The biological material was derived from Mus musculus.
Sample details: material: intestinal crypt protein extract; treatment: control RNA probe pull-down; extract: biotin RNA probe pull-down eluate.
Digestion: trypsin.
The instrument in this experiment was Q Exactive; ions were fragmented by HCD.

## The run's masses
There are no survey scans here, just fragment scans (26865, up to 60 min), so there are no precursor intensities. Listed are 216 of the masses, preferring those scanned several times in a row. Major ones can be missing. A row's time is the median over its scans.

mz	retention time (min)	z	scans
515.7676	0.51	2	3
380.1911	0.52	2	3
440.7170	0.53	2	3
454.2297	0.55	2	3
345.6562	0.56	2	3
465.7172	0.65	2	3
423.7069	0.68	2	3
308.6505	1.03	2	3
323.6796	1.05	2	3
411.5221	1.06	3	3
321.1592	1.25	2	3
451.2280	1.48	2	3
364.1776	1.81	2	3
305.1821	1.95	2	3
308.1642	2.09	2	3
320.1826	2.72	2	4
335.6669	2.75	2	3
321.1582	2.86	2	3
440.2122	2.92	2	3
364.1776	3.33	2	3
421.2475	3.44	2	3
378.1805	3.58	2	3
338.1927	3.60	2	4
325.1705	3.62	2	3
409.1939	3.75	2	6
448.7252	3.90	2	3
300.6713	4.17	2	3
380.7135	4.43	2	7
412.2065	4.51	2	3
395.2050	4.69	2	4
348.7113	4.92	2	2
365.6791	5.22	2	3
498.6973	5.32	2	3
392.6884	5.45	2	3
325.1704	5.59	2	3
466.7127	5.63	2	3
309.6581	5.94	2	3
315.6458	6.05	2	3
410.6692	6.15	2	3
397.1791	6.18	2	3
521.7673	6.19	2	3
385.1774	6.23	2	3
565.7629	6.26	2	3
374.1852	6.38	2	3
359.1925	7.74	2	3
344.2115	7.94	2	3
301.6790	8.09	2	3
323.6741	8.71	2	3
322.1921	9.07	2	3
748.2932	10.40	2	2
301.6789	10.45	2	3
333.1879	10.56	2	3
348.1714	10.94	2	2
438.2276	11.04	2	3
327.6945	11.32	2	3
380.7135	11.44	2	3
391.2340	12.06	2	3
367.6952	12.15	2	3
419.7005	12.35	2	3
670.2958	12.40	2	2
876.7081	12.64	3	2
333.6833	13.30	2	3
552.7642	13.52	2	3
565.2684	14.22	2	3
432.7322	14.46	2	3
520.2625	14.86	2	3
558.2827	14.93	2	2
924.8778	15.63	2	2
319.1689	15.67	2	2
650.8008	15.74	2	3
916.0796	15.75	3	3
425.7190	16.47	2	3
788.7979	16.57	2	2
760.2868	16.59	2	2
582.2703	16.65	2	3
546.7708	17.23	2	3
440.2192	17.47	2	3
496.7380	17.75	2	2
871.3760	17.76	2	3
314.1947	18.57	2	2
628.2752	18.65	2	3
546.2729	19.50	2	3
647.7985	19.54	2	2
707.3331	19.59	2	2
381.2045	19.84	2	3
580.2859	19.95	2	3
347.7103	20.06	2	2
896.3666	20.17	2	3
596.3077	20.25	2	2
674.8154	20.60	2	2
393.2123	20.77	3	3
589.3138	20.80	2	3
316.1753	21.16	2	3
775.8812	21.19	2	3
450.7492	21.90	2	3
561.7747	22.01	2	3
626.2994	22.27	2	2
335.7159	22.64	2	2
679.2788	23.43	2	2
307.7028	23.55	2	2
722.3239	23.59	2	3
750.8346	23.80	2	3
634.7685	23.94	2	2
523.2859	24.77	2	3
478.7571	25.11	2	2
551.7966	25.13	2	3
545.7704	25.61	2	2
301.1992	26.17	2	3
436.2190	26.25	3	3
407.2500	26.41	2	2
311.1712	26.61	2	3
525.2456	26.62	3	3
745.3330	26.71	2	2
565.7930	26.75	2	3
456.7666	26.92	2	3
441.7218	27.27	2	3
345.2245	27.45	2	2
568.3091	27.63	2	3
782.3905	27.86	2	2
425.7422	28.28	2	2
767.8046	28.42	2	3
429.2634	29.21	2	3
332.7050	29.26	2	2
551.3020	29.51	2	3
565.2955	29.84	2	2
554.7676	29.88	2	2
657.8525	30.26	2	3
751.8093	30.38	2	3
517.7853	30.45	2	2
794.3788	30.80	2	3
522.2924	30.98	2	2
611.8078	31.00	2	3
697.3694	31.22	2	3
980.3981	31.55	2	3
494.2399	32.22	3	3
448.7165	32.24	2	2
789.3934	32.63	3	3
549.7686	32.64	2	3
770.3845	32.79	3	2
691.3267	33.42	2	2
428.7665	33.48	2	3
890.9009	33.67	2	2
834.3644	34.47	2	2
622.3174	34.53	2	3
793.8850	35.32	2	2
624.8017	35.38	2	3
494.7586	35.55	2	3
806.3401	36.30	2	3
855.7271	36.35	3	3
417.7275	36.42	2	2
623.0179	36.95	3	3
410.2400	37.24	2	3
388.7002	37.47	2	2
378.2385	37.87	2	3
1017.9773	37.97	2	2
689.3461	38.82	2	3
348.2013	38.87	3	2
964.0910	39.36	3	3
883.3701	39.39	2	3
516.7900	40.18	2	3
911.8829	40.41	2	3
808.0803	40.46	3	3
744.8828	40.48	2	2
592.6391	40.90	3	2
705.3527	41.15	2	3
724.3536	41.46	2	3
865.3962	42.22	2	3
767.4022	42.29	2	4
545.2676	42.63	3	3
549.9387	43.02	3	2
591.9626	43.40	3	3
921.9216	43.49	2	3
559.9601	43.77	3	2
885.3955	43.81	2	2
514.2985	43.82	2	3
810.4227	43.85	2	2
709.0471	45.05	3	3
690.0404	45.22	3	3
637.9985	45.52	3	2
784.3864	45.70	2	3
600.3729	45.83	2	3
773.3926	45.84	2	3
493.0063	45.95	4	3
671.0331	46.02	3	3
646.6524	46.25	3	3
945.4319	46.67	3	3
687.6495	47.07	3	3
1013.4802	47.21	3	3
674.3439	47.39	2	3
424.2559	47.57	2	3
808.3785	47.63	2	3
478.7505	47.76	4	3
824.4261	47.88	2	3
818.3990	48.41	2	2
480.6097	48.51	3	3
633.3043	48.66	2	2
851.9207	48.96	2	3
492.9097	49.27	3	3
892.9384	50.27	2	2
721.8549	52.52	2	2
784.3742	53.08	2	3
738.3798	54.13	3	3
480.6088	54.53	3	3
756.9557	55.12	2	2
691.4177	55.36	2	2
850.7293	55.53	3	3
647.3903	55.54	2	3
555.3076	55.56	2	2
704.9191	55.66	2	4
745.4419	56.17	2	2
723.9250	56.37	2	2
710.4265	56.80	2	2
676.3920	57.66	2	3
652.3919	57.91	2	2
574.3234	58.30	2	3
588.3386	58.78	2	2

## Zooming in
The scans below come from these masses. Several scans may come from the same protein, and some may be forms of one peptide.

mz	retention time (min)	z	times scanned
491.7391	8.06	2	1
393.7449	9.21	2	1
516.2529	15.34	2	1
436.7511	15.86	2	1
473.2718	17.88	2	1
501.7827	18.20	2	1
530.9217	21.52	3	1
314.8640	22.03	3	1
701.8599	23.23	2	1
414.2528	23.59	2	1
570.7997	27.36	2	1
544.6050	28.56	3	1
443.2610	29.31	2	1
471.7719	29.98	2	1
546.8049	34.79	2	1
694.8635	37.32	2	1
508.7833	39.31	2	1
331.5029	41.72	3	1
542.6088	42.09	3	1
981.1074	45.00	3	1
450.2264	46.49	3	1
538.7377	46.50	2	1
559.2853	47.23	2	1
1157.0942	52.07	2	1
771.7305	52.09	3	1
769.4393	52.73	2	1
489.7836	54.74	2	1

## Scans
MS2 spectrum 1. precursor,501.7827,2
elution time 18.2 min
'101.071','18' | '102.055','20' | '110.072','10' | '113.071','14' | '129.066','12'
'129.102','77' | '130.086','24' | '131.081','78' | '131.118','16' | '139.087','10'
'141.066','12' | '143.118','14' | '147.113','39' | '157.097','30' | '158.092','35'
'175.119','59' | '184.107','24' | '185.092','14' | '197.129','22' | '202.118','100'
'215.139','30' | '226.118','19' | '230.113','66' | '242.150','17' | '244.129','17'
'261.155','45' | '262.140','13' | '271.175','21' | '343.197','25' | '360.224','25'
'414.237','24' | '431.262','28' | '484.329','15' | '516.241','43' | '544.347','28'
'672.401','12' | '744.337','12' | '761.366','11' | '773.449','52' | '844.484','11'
Likeliest peptide: (cam)-TATQLAVNK (moderate, 80%)
Peak labels:
ion	m/z
immonium Q	101.071
y1-H2O	129.102
y1-NH3	130.086
a1	131.081
y1	147.113
a2	202.118
b2	230.113
QL internal	242.150
y2-NH3	244.129
y2	261.155
y3-NH3	343.197
y3	360.224
y4-NH3	414.237
y4	431.262
y5	544.347
y6	672.401
y7	773.449
y8	844.484

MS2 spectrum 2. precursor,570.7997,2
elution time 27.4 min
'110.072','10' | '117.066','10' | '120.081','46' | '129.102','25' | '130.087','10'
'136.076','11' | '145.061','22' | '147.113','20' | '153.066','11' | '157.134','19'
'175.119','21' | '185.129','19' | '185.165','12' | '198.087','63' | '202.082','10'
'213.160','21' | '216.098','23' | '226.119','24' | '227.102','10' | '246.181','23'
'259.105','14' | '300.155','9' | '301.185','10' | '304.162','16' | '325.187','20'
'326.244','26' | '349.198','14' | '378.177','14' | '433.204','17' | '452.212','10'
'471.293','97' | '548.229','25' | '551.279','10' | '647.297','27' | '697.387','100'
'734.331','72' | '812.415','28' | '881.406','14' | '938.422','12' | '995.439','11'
Likeliest peptide: GSALDPEPQVK (very high, 99%)
Peak labels:
ion	m/z
a2	117.066
y1-H2O	129.102
y1-NH3	130.087
b2	145.061
y1	147.113
AL-CO internal	157.134
AL internal	185.129
b3-H2O	198.087
b3	216.098
PQ internal	226.119
PE internal	227.102
y2	246.181
ALD internal	300.155
PQV internal	325.187
y6(2+)	349.198
PEPQ internal	452.212
y4	471.293
PEPQV internal	551.279
y6	697.387
y7	812.415
Probably co-isolated: SGGGFSVDEER/2 at m/z 570.25, with y1 175.119, b3 202.082, b4 259.105, y2 304.162, y3 433.204, y4 548.229, y5 647.297, y6 734.331, y8 938.422, y9 995.439

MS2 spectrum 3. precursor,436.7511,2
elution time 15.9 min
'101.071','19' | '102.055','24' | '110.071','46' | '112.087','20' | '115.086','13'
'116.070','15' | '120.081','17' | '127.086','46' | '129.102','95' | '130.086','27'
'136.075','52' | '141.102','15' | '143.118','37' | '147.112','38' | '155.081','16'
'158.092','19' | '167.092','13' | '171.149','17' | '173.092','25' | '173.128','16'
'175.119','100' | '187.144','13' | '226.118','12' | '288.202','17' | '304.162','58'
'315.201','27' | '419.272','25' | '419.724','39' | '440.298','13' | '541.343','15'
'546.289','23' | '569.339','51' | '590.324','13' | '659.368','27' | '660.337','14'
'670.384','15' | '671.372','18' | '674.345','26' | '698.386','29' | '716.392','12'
Likeliest peptide: RGLLEER (very high, 98%)
Peak labels:
ion	m/z
immonium E	102.055
immonium R-NH3	112.087
y1-NH3	158.092
y1	175.119
y2	304.162
b4	440.298
a5	541.343
y4	546.289
b5	569.339
y5	659.368
a6	670.384
b6	698.386
y6	716.392

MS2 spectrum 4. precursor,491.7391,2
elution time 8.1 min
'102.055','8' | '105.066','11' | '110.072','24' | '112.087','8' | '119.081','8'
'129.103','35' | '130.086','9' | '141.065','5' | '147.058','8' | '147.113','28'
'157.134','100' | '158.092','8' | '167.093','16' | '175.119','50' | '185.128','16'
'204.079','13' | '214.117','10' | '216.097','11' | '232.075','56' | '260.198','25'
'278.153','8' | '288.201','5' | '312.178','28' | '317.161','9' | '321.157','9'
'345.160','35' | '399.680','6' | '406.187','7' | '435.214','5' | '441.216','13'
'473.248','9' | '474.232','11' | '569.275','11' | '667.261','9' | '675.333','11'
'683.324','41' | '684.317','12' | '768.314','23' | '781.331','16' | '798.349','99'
Likeliest peptide: AIDNQEHR (very high, 99%)
Peak labels:
ion	m/z
immonium E	102.055
immonium H	110.072
immonium R-NH3	112.087
a2	157.134
y1-NH3	158.092
y1	175.119
b2	185.128
y2	312.178
y6(2+)	399.680
y3	441.216
y4	569.275
y5	683.324
y6-NH3	781.331
y6	798.349

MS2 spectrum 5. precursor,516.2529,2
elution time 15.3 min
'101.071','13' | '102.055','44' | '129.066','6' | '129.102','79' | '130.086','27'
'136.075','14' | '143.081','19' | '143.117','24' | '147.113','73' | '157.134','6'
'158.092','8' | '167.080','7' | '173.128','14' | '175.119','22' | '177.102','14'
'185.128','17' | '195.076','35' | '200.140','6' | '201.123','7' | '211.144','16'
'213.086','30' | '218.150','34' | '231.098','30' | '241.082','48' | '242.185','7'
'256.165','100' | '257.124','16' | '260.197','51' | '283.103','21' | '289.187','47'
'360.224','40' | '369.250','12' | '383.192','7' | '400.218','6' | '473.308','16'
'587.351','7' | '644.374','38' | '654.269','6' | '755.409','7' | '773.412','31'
Likeliest peptide: EEEGNLAAAK (very high, 99%)
Peak labels:
ion	m/z
a1	102.055
y1-H2O	129.102
y1-NH3	130.086
AA internal	143.081
y1	147.113
LA-CO internal	157.134
LA internal	185.128
y2-H2O	200.140
y2-NH3	201.123
y2	218.150
a2	231.098
b2-H2O	241.082
LAA internal	256.165
y3	289.187
y4	360.224
y5	473.308
y6	587.351
y7	644.374
b6-H2O	654.269
y8-H2O	755.409
y8	773.412

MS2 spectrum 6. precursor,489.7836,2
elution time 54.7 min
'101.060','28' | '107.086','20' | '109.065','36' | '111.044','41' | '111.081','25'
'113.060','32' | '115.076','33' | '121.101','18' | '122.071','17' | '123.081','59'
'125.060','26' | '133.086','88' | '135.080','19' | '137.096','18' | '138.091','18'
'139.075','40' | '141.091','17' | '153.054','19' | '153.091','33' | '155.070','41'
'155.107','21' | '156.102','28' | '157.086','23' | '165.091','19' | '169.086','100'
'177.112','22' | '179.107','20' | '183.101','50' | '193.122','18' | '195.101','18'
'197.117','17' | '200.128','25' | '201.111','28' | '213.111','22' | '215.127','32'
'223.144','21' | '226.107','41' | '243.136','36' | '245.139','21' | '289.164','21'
Likeliest peptide: not identified

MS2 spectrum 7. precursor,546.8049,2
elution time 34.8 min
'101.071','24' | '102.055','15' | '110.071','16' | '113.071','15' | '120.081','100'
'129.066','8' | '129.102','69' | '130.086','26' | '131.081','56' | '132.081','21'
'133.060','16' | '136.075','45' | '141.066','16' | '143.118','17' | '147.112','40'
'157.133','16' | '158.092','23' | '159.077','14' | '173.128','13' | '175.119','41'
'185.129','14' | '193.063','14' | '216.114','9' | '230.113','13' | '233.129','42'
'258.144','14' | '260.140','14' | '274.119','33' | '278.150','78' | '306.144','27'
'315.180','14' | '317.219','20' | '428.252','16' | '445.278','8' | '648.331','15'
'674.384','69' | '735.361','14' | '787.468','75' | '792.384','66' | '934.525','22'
Likeliest peptide: (cam)-TFITQQGIK (moderate, 80%)
Peak labels:
ion	m/z
immonium Q	101.071
immonium F	120.081
y1-H2O	129.102
y1-NH3	130.086
a1	131.081
y1	147.112
b1	159.077
TQ internal	230.113
a2	278.150
b2	306.144
y3	317.219
y4-NH3	428.252
y4	445.278
b5	648.331
y6	674.384
y7	787.468

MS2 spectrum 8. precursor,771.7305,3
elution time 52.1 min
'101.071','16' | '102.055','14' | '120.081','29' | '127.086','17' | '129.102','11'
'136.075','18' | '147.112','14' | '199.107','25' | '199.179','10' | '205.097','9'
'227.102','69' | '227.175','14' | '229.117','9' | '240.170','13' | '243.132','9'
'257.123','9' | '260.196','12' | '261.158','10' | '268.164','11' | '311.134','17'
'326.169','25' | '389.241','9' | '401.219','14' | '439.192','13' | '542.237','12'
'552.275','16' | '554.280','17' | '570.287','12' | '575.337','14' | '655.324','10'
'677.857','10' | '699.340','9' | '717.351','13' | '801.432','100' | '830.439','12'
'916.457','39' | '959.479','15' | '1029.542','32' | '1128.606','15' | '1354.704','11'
Likeliest peptide: EAQQLFLEPEVLDPESVELK (very high, 99%)
Peak labels:
ion	m/z
immonium Q	101.071
a1	102.055
immonium F	120.081
y1-H2O	129.102
y1	147.112
EP-CO internal	199.107
EP internal	227.102
EV internal	229.117
LE internal	243.132
QQ internal	257.123
y2	260.196
LF internal	261.158
b3-H2O	311.134
PEV internal	326.169
y3	389.241
y7(2+)	401.219
b4-H2O	439.192
b5-H2O	552.275
PEVLD internal	554.280
b5	570.287
y5	575.337
PESVEL internal	655.324
y12(2+)	677.857
b6-H2O	699.340
b6	717.351
y7	801.432
b7	830.439
y8	916.457
b8	959.479
y9	1029.542
y10	1128.606
y12	1354.704

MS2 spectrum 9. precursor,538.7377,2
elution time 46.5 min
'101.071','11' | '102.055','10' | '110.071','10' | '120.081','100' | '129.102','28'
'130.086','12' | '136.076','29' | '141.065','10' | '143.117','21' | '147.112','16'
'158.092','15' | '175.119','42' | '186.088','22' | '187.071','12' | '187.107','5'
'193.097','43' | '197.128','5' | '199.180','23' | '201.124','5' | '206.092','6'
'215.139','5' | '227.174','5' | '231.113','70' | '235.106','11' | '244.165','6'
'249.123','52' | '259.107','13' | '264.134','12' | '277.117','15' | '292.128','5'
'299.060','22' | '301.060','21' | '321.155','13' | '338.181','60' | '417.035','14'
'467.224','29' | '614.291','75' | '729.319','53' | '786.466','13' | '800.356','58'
Likeliest peptide: EFADFEYR (very high, 99%)
Peak labels:
ion	m/z
a1	102.055
immonium F	120.081
immonium Y	136.076
y1-NH3	158.092
y1	175.119
AD internal	187.071
a2	249.123
b2-H2O	259.107
b2	277.117
y2-NH3	321.155
y2	338.181
y3	467.224
y4	614.291
y5	729.319
y6	800.356

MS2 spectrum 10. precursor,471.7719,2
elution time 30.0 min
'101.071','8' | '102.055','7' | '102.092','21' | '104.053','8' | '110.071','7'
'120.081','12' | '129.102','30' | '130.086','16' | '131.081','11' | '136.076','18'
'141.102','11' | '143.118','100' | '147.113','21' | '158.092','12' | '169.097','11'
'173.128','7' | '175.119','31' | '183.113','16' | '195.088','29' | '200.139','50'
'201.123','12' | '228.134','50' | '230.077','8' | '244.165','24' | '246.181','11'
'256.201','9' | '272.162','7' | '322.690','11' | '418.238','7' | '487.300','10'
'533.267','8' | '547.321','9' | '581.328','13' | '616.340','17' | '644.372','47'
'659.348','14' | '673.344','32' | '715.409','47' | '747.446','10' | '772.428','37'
Likeliest peptide: (cam)-LGAPALTSR (high, 85%)
Peak labels:
ion	m/z
AP-CO internal	141.102
a1	143.118
y1-NH3	158.092
AP internal	169.097
y1	175.119
a2	200.139
b2	228.134
y6(2+)	322.690
y5	547.321
y6	644.372
y7	715.409
y8	772.428

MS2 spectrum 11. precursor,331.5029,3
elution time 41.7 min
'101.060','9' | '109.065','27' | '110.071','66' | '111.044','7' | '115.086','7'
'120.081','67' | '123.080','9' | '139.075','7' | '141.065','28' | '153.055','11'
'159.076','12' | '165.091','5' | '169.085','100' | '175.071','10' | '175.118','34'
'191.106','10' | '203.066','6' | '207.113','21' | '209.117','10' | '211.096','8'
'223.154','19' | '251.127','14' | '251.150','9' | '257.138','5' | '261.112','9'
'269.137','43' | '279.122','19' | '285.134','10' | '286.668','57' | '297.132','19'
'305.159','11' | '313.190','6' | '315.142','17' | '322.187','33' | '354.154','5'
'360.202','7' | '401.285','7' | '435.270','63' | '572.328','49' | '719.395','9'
Likeliest peptide: ADSFHIFR (very high, 99%)
Peak labels:
ion	m/z
immonium H	110.071
immonium F	120.081
a2	159.076
DS-CO internal	175.071
y1	175.118
DS internal	203.066
HI-CO internal	223.154
HI internal	251.150
FH-CO internal	257.138
FH internal	285.134
y4(2+)	286.668
y2-NH3	305.159
y2	322.187
y5(2+)	360.202
y3	435.270
y4	572.328
y5	719.395

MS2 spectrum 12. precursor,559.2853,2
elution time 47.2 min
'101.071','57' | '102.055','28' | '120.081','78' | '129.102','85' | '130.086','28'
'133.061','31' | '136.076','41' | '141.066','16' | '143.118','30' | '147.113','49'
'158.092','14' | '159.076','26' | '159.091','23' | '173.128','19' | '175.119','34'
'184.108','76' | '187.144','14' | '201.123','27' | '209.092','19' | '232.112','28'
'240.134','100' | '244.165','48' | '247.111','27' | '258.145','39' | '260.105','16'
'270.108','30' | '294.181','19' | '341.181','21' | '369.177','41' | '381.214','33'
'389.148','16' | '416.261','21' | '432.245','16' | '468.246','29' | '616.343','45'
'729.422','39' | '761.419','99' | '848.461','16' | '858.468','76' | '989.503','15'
Likeliest peptide: (cam)-AMEIAEALGR (high, 85%)
Peak labels:
ion	m/z
a1	101.071
immonium E	102.055
y1-NH3	158.092
y1	175.119
a2	232.112
b2	260.105
b3	389.148
y4	416.261
y6	616.343
y7	729.422
y8	858.468
y9	989.503

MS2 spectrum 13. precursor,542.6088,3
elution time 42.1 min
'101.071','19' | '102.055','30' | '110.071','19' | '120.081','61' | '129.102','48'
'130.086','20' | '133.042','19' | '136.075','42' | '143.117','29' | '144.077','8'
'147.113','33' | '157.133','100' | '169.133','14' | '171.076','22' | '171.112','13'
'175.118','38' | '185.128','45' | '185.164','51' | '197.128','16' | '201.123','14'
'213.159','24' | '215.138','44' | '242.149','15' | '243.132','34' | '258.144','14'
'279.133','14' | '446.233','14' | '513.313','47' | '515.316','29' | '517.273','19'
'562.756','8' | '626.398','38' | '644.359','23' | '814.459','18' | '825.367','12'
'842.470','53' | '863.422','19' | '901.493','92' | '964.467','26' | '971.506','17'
Likeliest peptide: none found

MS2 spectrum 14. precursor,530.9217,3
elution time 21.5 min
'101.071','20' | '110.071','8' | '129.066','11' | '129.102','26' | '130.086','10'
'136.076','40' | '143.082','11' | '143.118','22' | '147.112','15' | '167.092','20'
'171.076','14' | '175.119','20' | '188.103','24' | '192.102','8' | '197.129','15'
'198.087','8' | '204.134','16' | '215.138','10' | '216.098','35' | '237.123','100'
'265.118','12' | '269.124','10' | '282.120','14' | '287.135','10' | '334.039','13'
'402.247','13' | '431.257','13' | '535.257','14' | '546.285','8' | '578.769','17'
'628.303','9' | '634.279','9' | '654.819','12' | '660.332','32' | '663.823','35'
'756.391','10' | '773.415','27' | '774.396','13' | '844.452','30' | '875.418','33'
Likeliest peptide: TYAVSH(cam)TQEDLNR (high, 90%)
Peak labels:
ion	m/z
immonium Q	101.071
immonium H	110.071
immonium Y	136.076
y1	175.119
a2	237.123
b2	265.118
SH(cam) internal	282.120
y3	402.247
y8(2+)	535.257
y9(2+)	578.769
y10(2+)	628.303
y11-H2O(2+)	654.819
y11(2+)	663.823
y7	875.418

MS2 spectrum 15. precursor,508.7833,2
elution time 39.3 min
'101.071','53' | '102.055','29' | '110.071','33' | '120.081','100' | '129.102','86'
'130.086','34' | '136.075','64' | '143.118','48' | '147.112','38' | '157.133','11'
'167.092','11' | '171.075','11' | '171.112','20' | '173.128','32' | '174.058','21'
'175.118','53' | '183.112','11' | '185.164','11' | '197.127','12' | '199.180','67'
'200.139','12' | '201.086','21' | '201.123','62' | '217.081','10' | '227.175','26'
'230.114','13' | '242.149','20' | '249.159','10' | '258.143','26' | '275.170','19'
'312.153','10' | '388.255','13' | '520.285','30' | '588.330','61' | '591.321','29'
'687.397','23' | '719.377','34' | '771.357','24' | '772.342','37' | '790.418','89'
Likeliest peptide: ESLVAEIQK (very high, 99%)
Peak labels:
ion	m/z
immonium Q	101.071
a1	102.055
y1-H2O	129.102
y1-NH3	130.086
y1	147.112
b2	217.081
y2-NH3	258.143
y2	275.170
b3-H2O	312.153
y3	388.255
y5	588.330
y6	687.397

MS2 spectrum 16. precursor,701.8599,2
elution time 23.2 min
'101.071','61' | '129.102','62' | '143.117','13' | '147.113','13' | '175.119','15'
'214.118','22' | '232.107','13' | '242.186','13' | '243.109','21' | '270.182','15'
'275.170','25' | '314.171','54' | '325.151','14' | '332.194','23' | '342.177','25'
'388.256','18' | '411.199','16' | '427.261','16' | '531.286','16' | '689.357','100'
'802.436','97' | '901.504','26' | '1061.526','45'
Likeliest peptide: VNQC(cam)VIGTAQANK (very high, 99%)
Peak labels:
ion	m/z
immonium Q	101.071
y1-H2O	129.102
y1	147.113
b2	214.118
NQ internal	243.109
VIG internal	270.182
b3-NH3	325.151
y3	332.194
b3	342.177
y5	531.286
y7	689.357
y8	802.436
y9	901.504
y10	1061.526

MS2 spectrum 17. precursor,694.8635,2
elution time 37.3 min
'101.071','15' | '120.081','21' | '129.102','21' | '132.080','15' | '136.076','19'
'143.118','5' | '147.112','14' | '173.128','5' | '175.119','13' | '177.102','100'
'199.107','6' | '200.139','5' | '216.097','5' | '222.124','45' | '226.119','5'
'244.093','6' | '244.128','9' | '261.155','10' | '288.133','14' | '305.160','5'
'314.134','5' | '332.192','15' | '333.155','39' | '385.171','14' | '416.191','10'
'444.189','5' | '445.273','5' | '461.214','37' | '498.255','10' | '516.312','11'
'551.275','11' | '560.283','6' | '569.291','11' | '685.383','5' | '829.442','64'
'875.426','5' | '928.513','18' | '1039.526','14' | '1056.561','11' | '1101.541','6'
Likeliest peptide: (cam)-FQQVPTDALANK (moderate, 70%)
Peak labels:
ion	m/z
immonium Q	101.071
immonium F	120.081
y1-H2O	129.102
y1	147.112
a1	177.102
PT internal	199.107
y2-NH3	244.128
y2	261.155
a2	305.160
PTD internal	314.134
y3	332.192
b2	333.155
PTDA internal	385.171
b3-NH3	444.189
y4	445.273
b3	461.214
PTDAL internal	498.255
y5	516.312
b4	560.283
PTDALA internal	569.291
y8	829.442
y9	928.513
b9-H2O	1039.526
y10	1056.561

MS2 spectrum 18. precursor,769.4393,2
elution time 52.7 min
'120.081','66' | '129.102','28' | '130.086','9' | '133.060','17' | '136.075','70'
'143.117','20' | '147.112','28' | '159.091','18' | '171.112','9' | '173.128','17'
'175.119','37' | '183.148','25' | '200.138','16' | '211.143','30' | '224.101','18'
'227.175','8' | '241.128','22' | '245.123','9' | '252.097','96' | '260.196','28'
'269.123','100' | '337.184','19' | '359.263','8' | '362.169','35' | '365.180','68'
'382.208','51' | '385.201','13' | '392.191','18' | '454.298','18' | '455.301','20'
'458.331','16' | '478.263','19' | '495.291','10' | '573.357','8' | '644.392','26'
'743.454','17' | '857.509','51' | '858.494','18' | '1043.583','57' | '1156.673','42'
Likeliest peptide: (cam)-NPILWNVADVVIK (very low, 30%)
Peak labels:
ion	m/z
y1-H2O	129.102
y1-NH3	130.086
VA-CO internal	143.117
y1	147.112
immonium W	159.091
VA internal	171.112
PI-CO internal	183.148
PI internal	211.143
IL internal	227.175
a2	241.128
b2-NH3	252.097
y2	260.196
b2	269.123
y3	359.263
b3-NH3	365.180
b3	382.208
y4	458.331
b4-NH3	478.263
b4	495.291
y5	573.357
y6	644.392
y7	743.454
y8	857.509
y9	1043.583
y10	1156.673

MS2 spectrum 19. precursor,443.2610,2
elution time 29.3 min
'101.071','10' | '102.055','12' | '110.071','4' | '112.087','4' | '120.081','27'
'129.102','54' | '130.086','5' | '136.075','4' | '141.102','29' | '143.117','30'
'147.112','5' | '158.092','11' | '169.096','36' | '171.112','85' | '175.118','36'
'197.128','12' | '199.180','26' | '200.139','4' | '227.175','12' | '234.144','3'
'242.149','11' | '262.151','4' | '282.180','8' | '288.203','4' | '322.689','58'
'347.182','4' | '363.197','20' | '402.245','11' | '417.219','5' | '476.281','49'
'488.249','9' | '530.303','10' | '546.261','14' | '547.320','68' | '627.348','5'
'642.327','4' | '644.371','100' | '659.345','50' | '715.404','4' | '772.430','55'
Compared with scan 10, the neutral mass is about 57.02 Da lighter. Shared peaks include that scan's y1, y5, y6, y6(2+), y7 and y8. Shifted by that mass: scan 10's b2 to 171.112.
Likeliest peptide: LGAPALTSR (very high, 99%)
Peak labels:
ion	m/z
immonium R-NH3	112.087
AP-CO internal	141.102
a2	143.117
y1-NH3	158.092
AP internal	169.096
b2	171.112
y1	175.118
b3	242.149
y2	262.151
PAL internal	282.180
y6(2+)	322.689
y3	363.197
y4	476.281
y5	547.320
y6-NH3	627.348
y6	644.371
y7	715.404
y8	772.430

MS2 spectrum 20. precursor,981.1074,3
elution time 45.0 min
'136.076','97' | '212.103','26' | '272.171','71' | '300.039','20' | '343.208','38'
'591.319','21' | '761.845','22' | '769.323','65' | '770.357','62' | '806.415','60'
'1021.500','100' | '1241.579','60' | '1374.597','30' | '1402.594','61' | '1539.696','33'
Likeliest peptide: GGYDGYRPSFSNTPNSGYSQSQFTAPR (high, 90%)
Peak labels:
ion	m/z
immonium Y	136.076
PN internal	212.103
y2	272.171
y3	343.208
y5	591.319
y14-NH3(2+)	761.845
b7	769.323
y14(2+)	770.357
y7	806.415
y9	1021.500
y11	1241.579
a13	1374.597
b13	1402.594
y14	1539.696

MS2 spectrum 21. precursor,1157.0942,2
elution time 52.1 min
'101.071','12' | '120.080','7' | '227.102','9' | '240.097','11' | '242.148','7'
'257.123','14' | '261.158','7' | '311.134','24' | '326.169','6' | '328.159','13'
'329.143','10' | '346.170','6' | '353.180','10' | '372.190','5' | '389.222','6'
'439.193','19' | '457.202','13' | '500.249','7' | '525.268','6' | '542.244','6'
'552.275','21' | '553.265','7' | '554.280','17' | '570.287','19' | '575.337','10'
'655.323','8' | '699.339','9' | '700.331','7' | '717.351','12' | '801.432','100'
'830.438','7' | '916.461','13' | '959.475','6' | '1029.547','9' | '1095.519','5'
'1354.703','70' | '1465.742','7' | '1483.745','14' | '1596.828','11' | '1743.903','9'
The same neutral mass as scan 8, in a different charge state and at about the same time. The peaks in common include scan 8's b6, b7, b8, y5, y7, y8, y9 and y12.
Likeliest peptide: EAQQLFLEPEVLDPESVELK (very high, 99%)
Peak labels:
ion	m/z
immonium Q	101.071
immonium F	120.080
EP internal	227.102
QL internal	242.148
QQ internal	257.123
LF internal	261.158
b3-H2O	311.134
PEV internal	326.169
AQQ internal	328.159
b3	329.143
b4-H2O	439.193
b4	457.202
PESVE internal	542.244
b5-H2O	552.275
PEVLD internal	554.280
b5	570.287
y5	575.337
PESVEL internal	655.323
b6-H2O	699.339
b6-NH3	700.331
b6	717.351
y7	801.432
b7	830.438
y8	916.461
b8	959.475
y9	1029.547
y12	1354.703
y13-H2O	1465.742
y13	1483.745
y14	1596.828
y15	1743.903

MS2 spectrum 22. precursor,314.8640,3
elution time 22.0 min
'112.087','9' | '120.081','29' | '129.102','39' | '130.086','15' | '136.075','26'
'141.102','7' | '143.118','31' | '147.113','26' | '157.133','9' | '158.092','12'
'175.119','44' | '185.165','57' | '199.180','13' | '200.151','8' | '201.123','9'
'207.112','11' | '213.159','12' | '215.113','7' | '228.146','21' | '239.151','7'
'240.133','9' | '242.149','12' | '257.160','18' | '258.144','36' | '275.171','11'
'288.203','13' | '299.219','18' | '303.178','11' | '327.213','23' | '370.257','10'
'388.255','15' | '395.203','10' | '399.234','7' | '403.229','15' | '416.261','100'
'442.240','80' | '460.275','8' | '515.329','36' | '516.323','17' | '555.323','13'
Likeliest peptide: RAVDLIQK (very high, 99%)
Peak labels:
ion	m/z
immonium R-NH3	112.087
y1-H2O	129.102
y1-NH3	130.086
y1	147.113
a2	200.151
b2	228.146
y6(3+)	239.151
y2-H2O	257.160
y2-NH3	258.144
y2	275.171
a3	299.219
b3	327.213
y3	388.255
b4	442.240
b5	555.323

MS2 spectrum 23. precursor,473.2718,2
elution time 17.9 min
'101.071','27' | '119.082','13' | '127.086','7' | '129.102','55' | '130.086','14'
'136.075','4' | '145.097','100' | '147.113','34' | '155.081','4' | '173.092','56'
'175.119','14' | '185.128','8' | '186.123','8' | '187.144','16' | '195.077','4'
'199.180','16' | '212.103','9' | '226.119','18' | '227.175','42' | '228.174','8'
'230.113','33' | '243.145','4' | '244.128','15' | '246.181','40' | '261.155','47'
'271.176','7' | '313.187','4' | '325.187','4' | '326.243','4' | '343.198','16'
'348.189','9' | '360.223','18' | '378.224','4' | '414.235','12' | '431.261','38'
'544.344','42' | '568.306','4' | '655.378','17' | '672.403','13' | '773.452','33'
Likeliest peptide: TATQLAVNK (very high, 99%)
Peak labels:
ion	m/z
immonium Q	101.071
y1-H2O	129.102
y1-NH3	130.086
a2	145.097
y1	147.113
b2-H2O	155.081
b2	173.092
LA internal	185.128
TQ-H2O internal	212.103
TQ internal	230.113
y2-H2O	243.145
y2-NH3	244.128
y2	261.155
QLA internal	313.187
y3-NH3	343.198
y3	360.223
y7-H2O(2+)	378.224
y4-NH3	414.235
y4	431.261
y5	544.344
b6-H2O	568.306
y6-NH3	655.378
y6	672.403
y7	773.452

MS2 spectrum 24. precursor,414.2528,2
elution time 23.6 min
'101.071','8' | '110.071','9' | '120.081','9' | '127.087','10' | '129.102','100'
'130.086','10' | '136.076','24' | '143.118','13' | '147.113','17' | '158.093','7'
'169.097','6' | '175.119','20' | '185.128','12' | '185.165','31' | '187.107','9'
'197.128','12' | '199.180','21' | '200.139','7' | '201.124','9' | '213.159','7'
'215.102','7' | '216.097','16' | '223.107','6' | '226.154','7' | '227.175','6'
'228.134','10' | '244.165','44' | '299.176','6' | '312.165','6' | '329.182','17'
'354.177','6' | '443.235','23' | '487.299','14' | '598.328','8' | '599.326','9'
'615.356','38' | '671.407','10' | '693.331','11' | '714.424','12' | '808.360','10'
Likeliest peptide: (cam)-VTNIVPK (moderate, 65%)
Peak labels:
ion	m/z
a1	129.102
y1-NH3	130.086
y1	147.113
y2-H2O	226.154
y2	244.165
TNI internal	329.182
b3-H2O	354.177
y6	671.407

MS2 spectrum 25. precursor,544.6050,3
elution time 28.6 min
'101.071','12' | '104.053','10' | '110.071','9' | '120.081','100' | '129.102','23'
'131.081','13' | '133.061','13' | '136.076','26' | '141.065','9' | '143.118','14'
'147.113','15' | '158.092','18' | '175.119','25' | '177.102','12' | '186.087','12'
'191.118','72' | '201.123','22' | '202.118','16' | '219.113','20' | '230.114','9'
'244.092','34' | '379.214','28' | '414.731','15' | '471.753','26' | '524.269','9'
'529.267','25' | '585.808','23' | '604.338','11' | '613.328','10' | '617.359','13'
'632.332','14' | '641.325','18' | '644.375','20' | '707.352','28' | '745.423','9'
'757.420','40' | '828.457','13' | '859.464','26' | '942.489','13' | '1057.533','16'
Likeliest peptide: VEERDLLSDLQDIS (very low, 25%)
Peak labels:
ion	m/z
immonium Q	101.071
a2	201.123
b8(2+)	471.753
b9(2+)	529.267
b10(2+)	585.808
b11-NH3(2+)	641.325
b12(2+)	707.352
b8	942.489
b9	1057.533

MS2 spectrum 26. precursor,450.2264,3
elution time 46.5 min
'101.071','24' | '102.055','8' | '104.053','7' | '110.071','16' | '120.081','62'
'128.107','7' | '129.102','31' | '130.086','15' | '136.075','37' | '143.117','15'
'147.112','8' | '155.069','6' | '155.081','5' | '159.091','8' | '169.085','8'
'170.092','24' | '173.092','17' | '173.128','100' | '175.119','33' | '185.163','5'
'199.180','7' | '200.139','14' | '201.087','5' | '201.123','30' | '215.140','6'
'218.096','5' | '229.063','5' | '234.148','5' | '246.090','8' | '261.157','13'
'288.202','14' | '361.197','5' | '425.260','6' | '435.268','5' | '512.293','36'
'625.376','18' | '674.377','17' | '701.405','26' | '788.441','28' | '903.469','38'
Likeliest peptide: TVNMDYLSHIR (very high, 99%)
Peak labels:
ion	m/z
immonium M	104.053
immonium H	110.071
immonium Y	136.075
a2	173.128
y1	175.119
b2	201.123
NM-CO internal	218.096
NM internal	246.090
y2	288.202
y3	425.260
y4	512.293
y5	625.376
y6	788.441
y7	903.469

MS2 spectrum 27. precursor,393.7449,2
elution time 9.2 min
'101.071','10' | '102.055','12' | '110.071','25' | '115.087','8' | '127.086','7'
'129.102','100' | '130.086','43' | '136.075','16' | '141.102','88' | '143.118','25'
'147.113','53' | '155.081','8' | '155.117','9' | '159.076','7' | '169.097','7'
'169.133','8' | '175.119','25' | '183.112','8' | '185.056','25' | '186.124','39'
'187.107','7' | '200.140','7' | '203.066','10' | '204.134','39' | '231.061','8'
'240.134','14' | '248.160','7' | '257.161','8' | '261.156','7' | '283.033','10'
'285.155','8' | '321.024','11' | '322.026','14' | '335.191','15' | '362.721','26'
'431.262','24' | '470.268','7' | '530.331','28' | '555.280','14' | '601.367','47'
Likeliest peptide: (cam)-KAVGGLGK (high, 85%)
Peak labels:
ion	m/z
y1-H2O	129.102
y1-NH3	130.086
y1	147.113
b1	186.124
y2-NH3	187.107
y2	204.134
b2-NH3	240.134
b2	257.161
AVGG internal	285.155
y5	431.262
b5	470.268
y6	530.331
y7	601.367

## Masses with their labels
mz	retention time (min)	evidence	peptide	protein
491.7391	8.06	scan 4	AIDNQEHR	Lsm14a
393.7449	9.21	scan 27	(cam)-KAVGGLGK	DCD of Homo sapiens, a contaminant
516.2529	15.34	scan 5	EEEGNLAAAK	Cgn
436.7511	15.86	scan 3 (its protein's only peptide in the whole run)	RGLLEER	Trpc1 (rests on one peptide)
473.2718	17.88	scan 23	TATQLAVNK	Cct7
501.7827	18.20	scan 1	(cam)-TATQLAVNK (uncertain)	Cct7, if the peptide is right
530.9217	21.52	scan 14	TYAVSH(cam)TQEDLNR	Ugt1a7
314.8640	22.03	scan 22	RAVDLIQK	Fen1
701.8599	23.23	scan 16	VNQC(cam)VIGTAQANK	Kifc1
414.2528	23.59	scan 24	(cam)-VTNIVPK (uncertain)	Stt3b, if the peptide is right
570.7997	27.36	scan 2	GSALDPEPQVK	Hp1bp3
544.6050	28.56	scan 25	VEERDLLSDLQDIS (only a guess)	Cdk11b, if the peptide is right
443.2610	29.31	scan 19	LGAPALTSR	Shmt2
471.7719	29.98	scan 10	(cam)-LGAPALTSR	Shmt2
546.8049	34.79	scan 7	(cam)-TFITQQGIK (uncertain)	Ap2m1, if the peptide is right
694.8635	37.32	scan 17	(cam)-FQQVPTDALANK (uncertain)	Larp1, if the peptide is right
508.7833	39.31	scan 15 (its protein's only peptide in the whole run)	ESLVAEIQK	Hars2 (rests on one peptide)
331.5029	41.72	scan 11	ADSFHIFR	Slc5a1
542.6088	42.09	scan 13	unlabelled	-
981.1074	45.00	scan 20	GGYDGYRPSFSNTPNSGYSQSQFTAPR	Caprin1
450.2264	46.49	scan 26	TVNMDYLSHIR	Rfc1
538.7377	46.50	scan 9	EFADFEYR	Lsm14a
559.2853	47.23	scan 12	(cam)-AMEIAEALGR	Ugt1a7 (or a close relative)
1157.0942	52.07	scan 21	EAQQLFLEPEVLDPESVELK	a variant or close relative of Fen1
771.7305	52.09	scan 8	EAQQLFLEPEVLDPESVELK	a variant or close relative of Fen1
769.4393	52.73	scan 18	(cam)-NPILWNVADVVIK (only a guess)	Rpn2, if the peptide is right
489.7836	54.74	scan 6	unlabelled	-

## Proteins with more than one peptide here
- Scans 4 and 9: 2 peptides of Protein LSM14 homolog A (Lsm14a, Q8K2F8). These scans cover residues 230-237 and 448-455 of its 462 residues.
- Scans 8, 21 and 22: 2 peptides of Flap endonuclease 1 (Fen1, P39749) or of its close relatives.
- Scans 12 and 14: 2 peptides of UDP-glucuronosyltransferase 1A7 (Ugt1a7, Q6ZQM8). These scans cover residues 76-88 and 317-326 of its 531 residues. 1 of the peptides could also come from a close relative.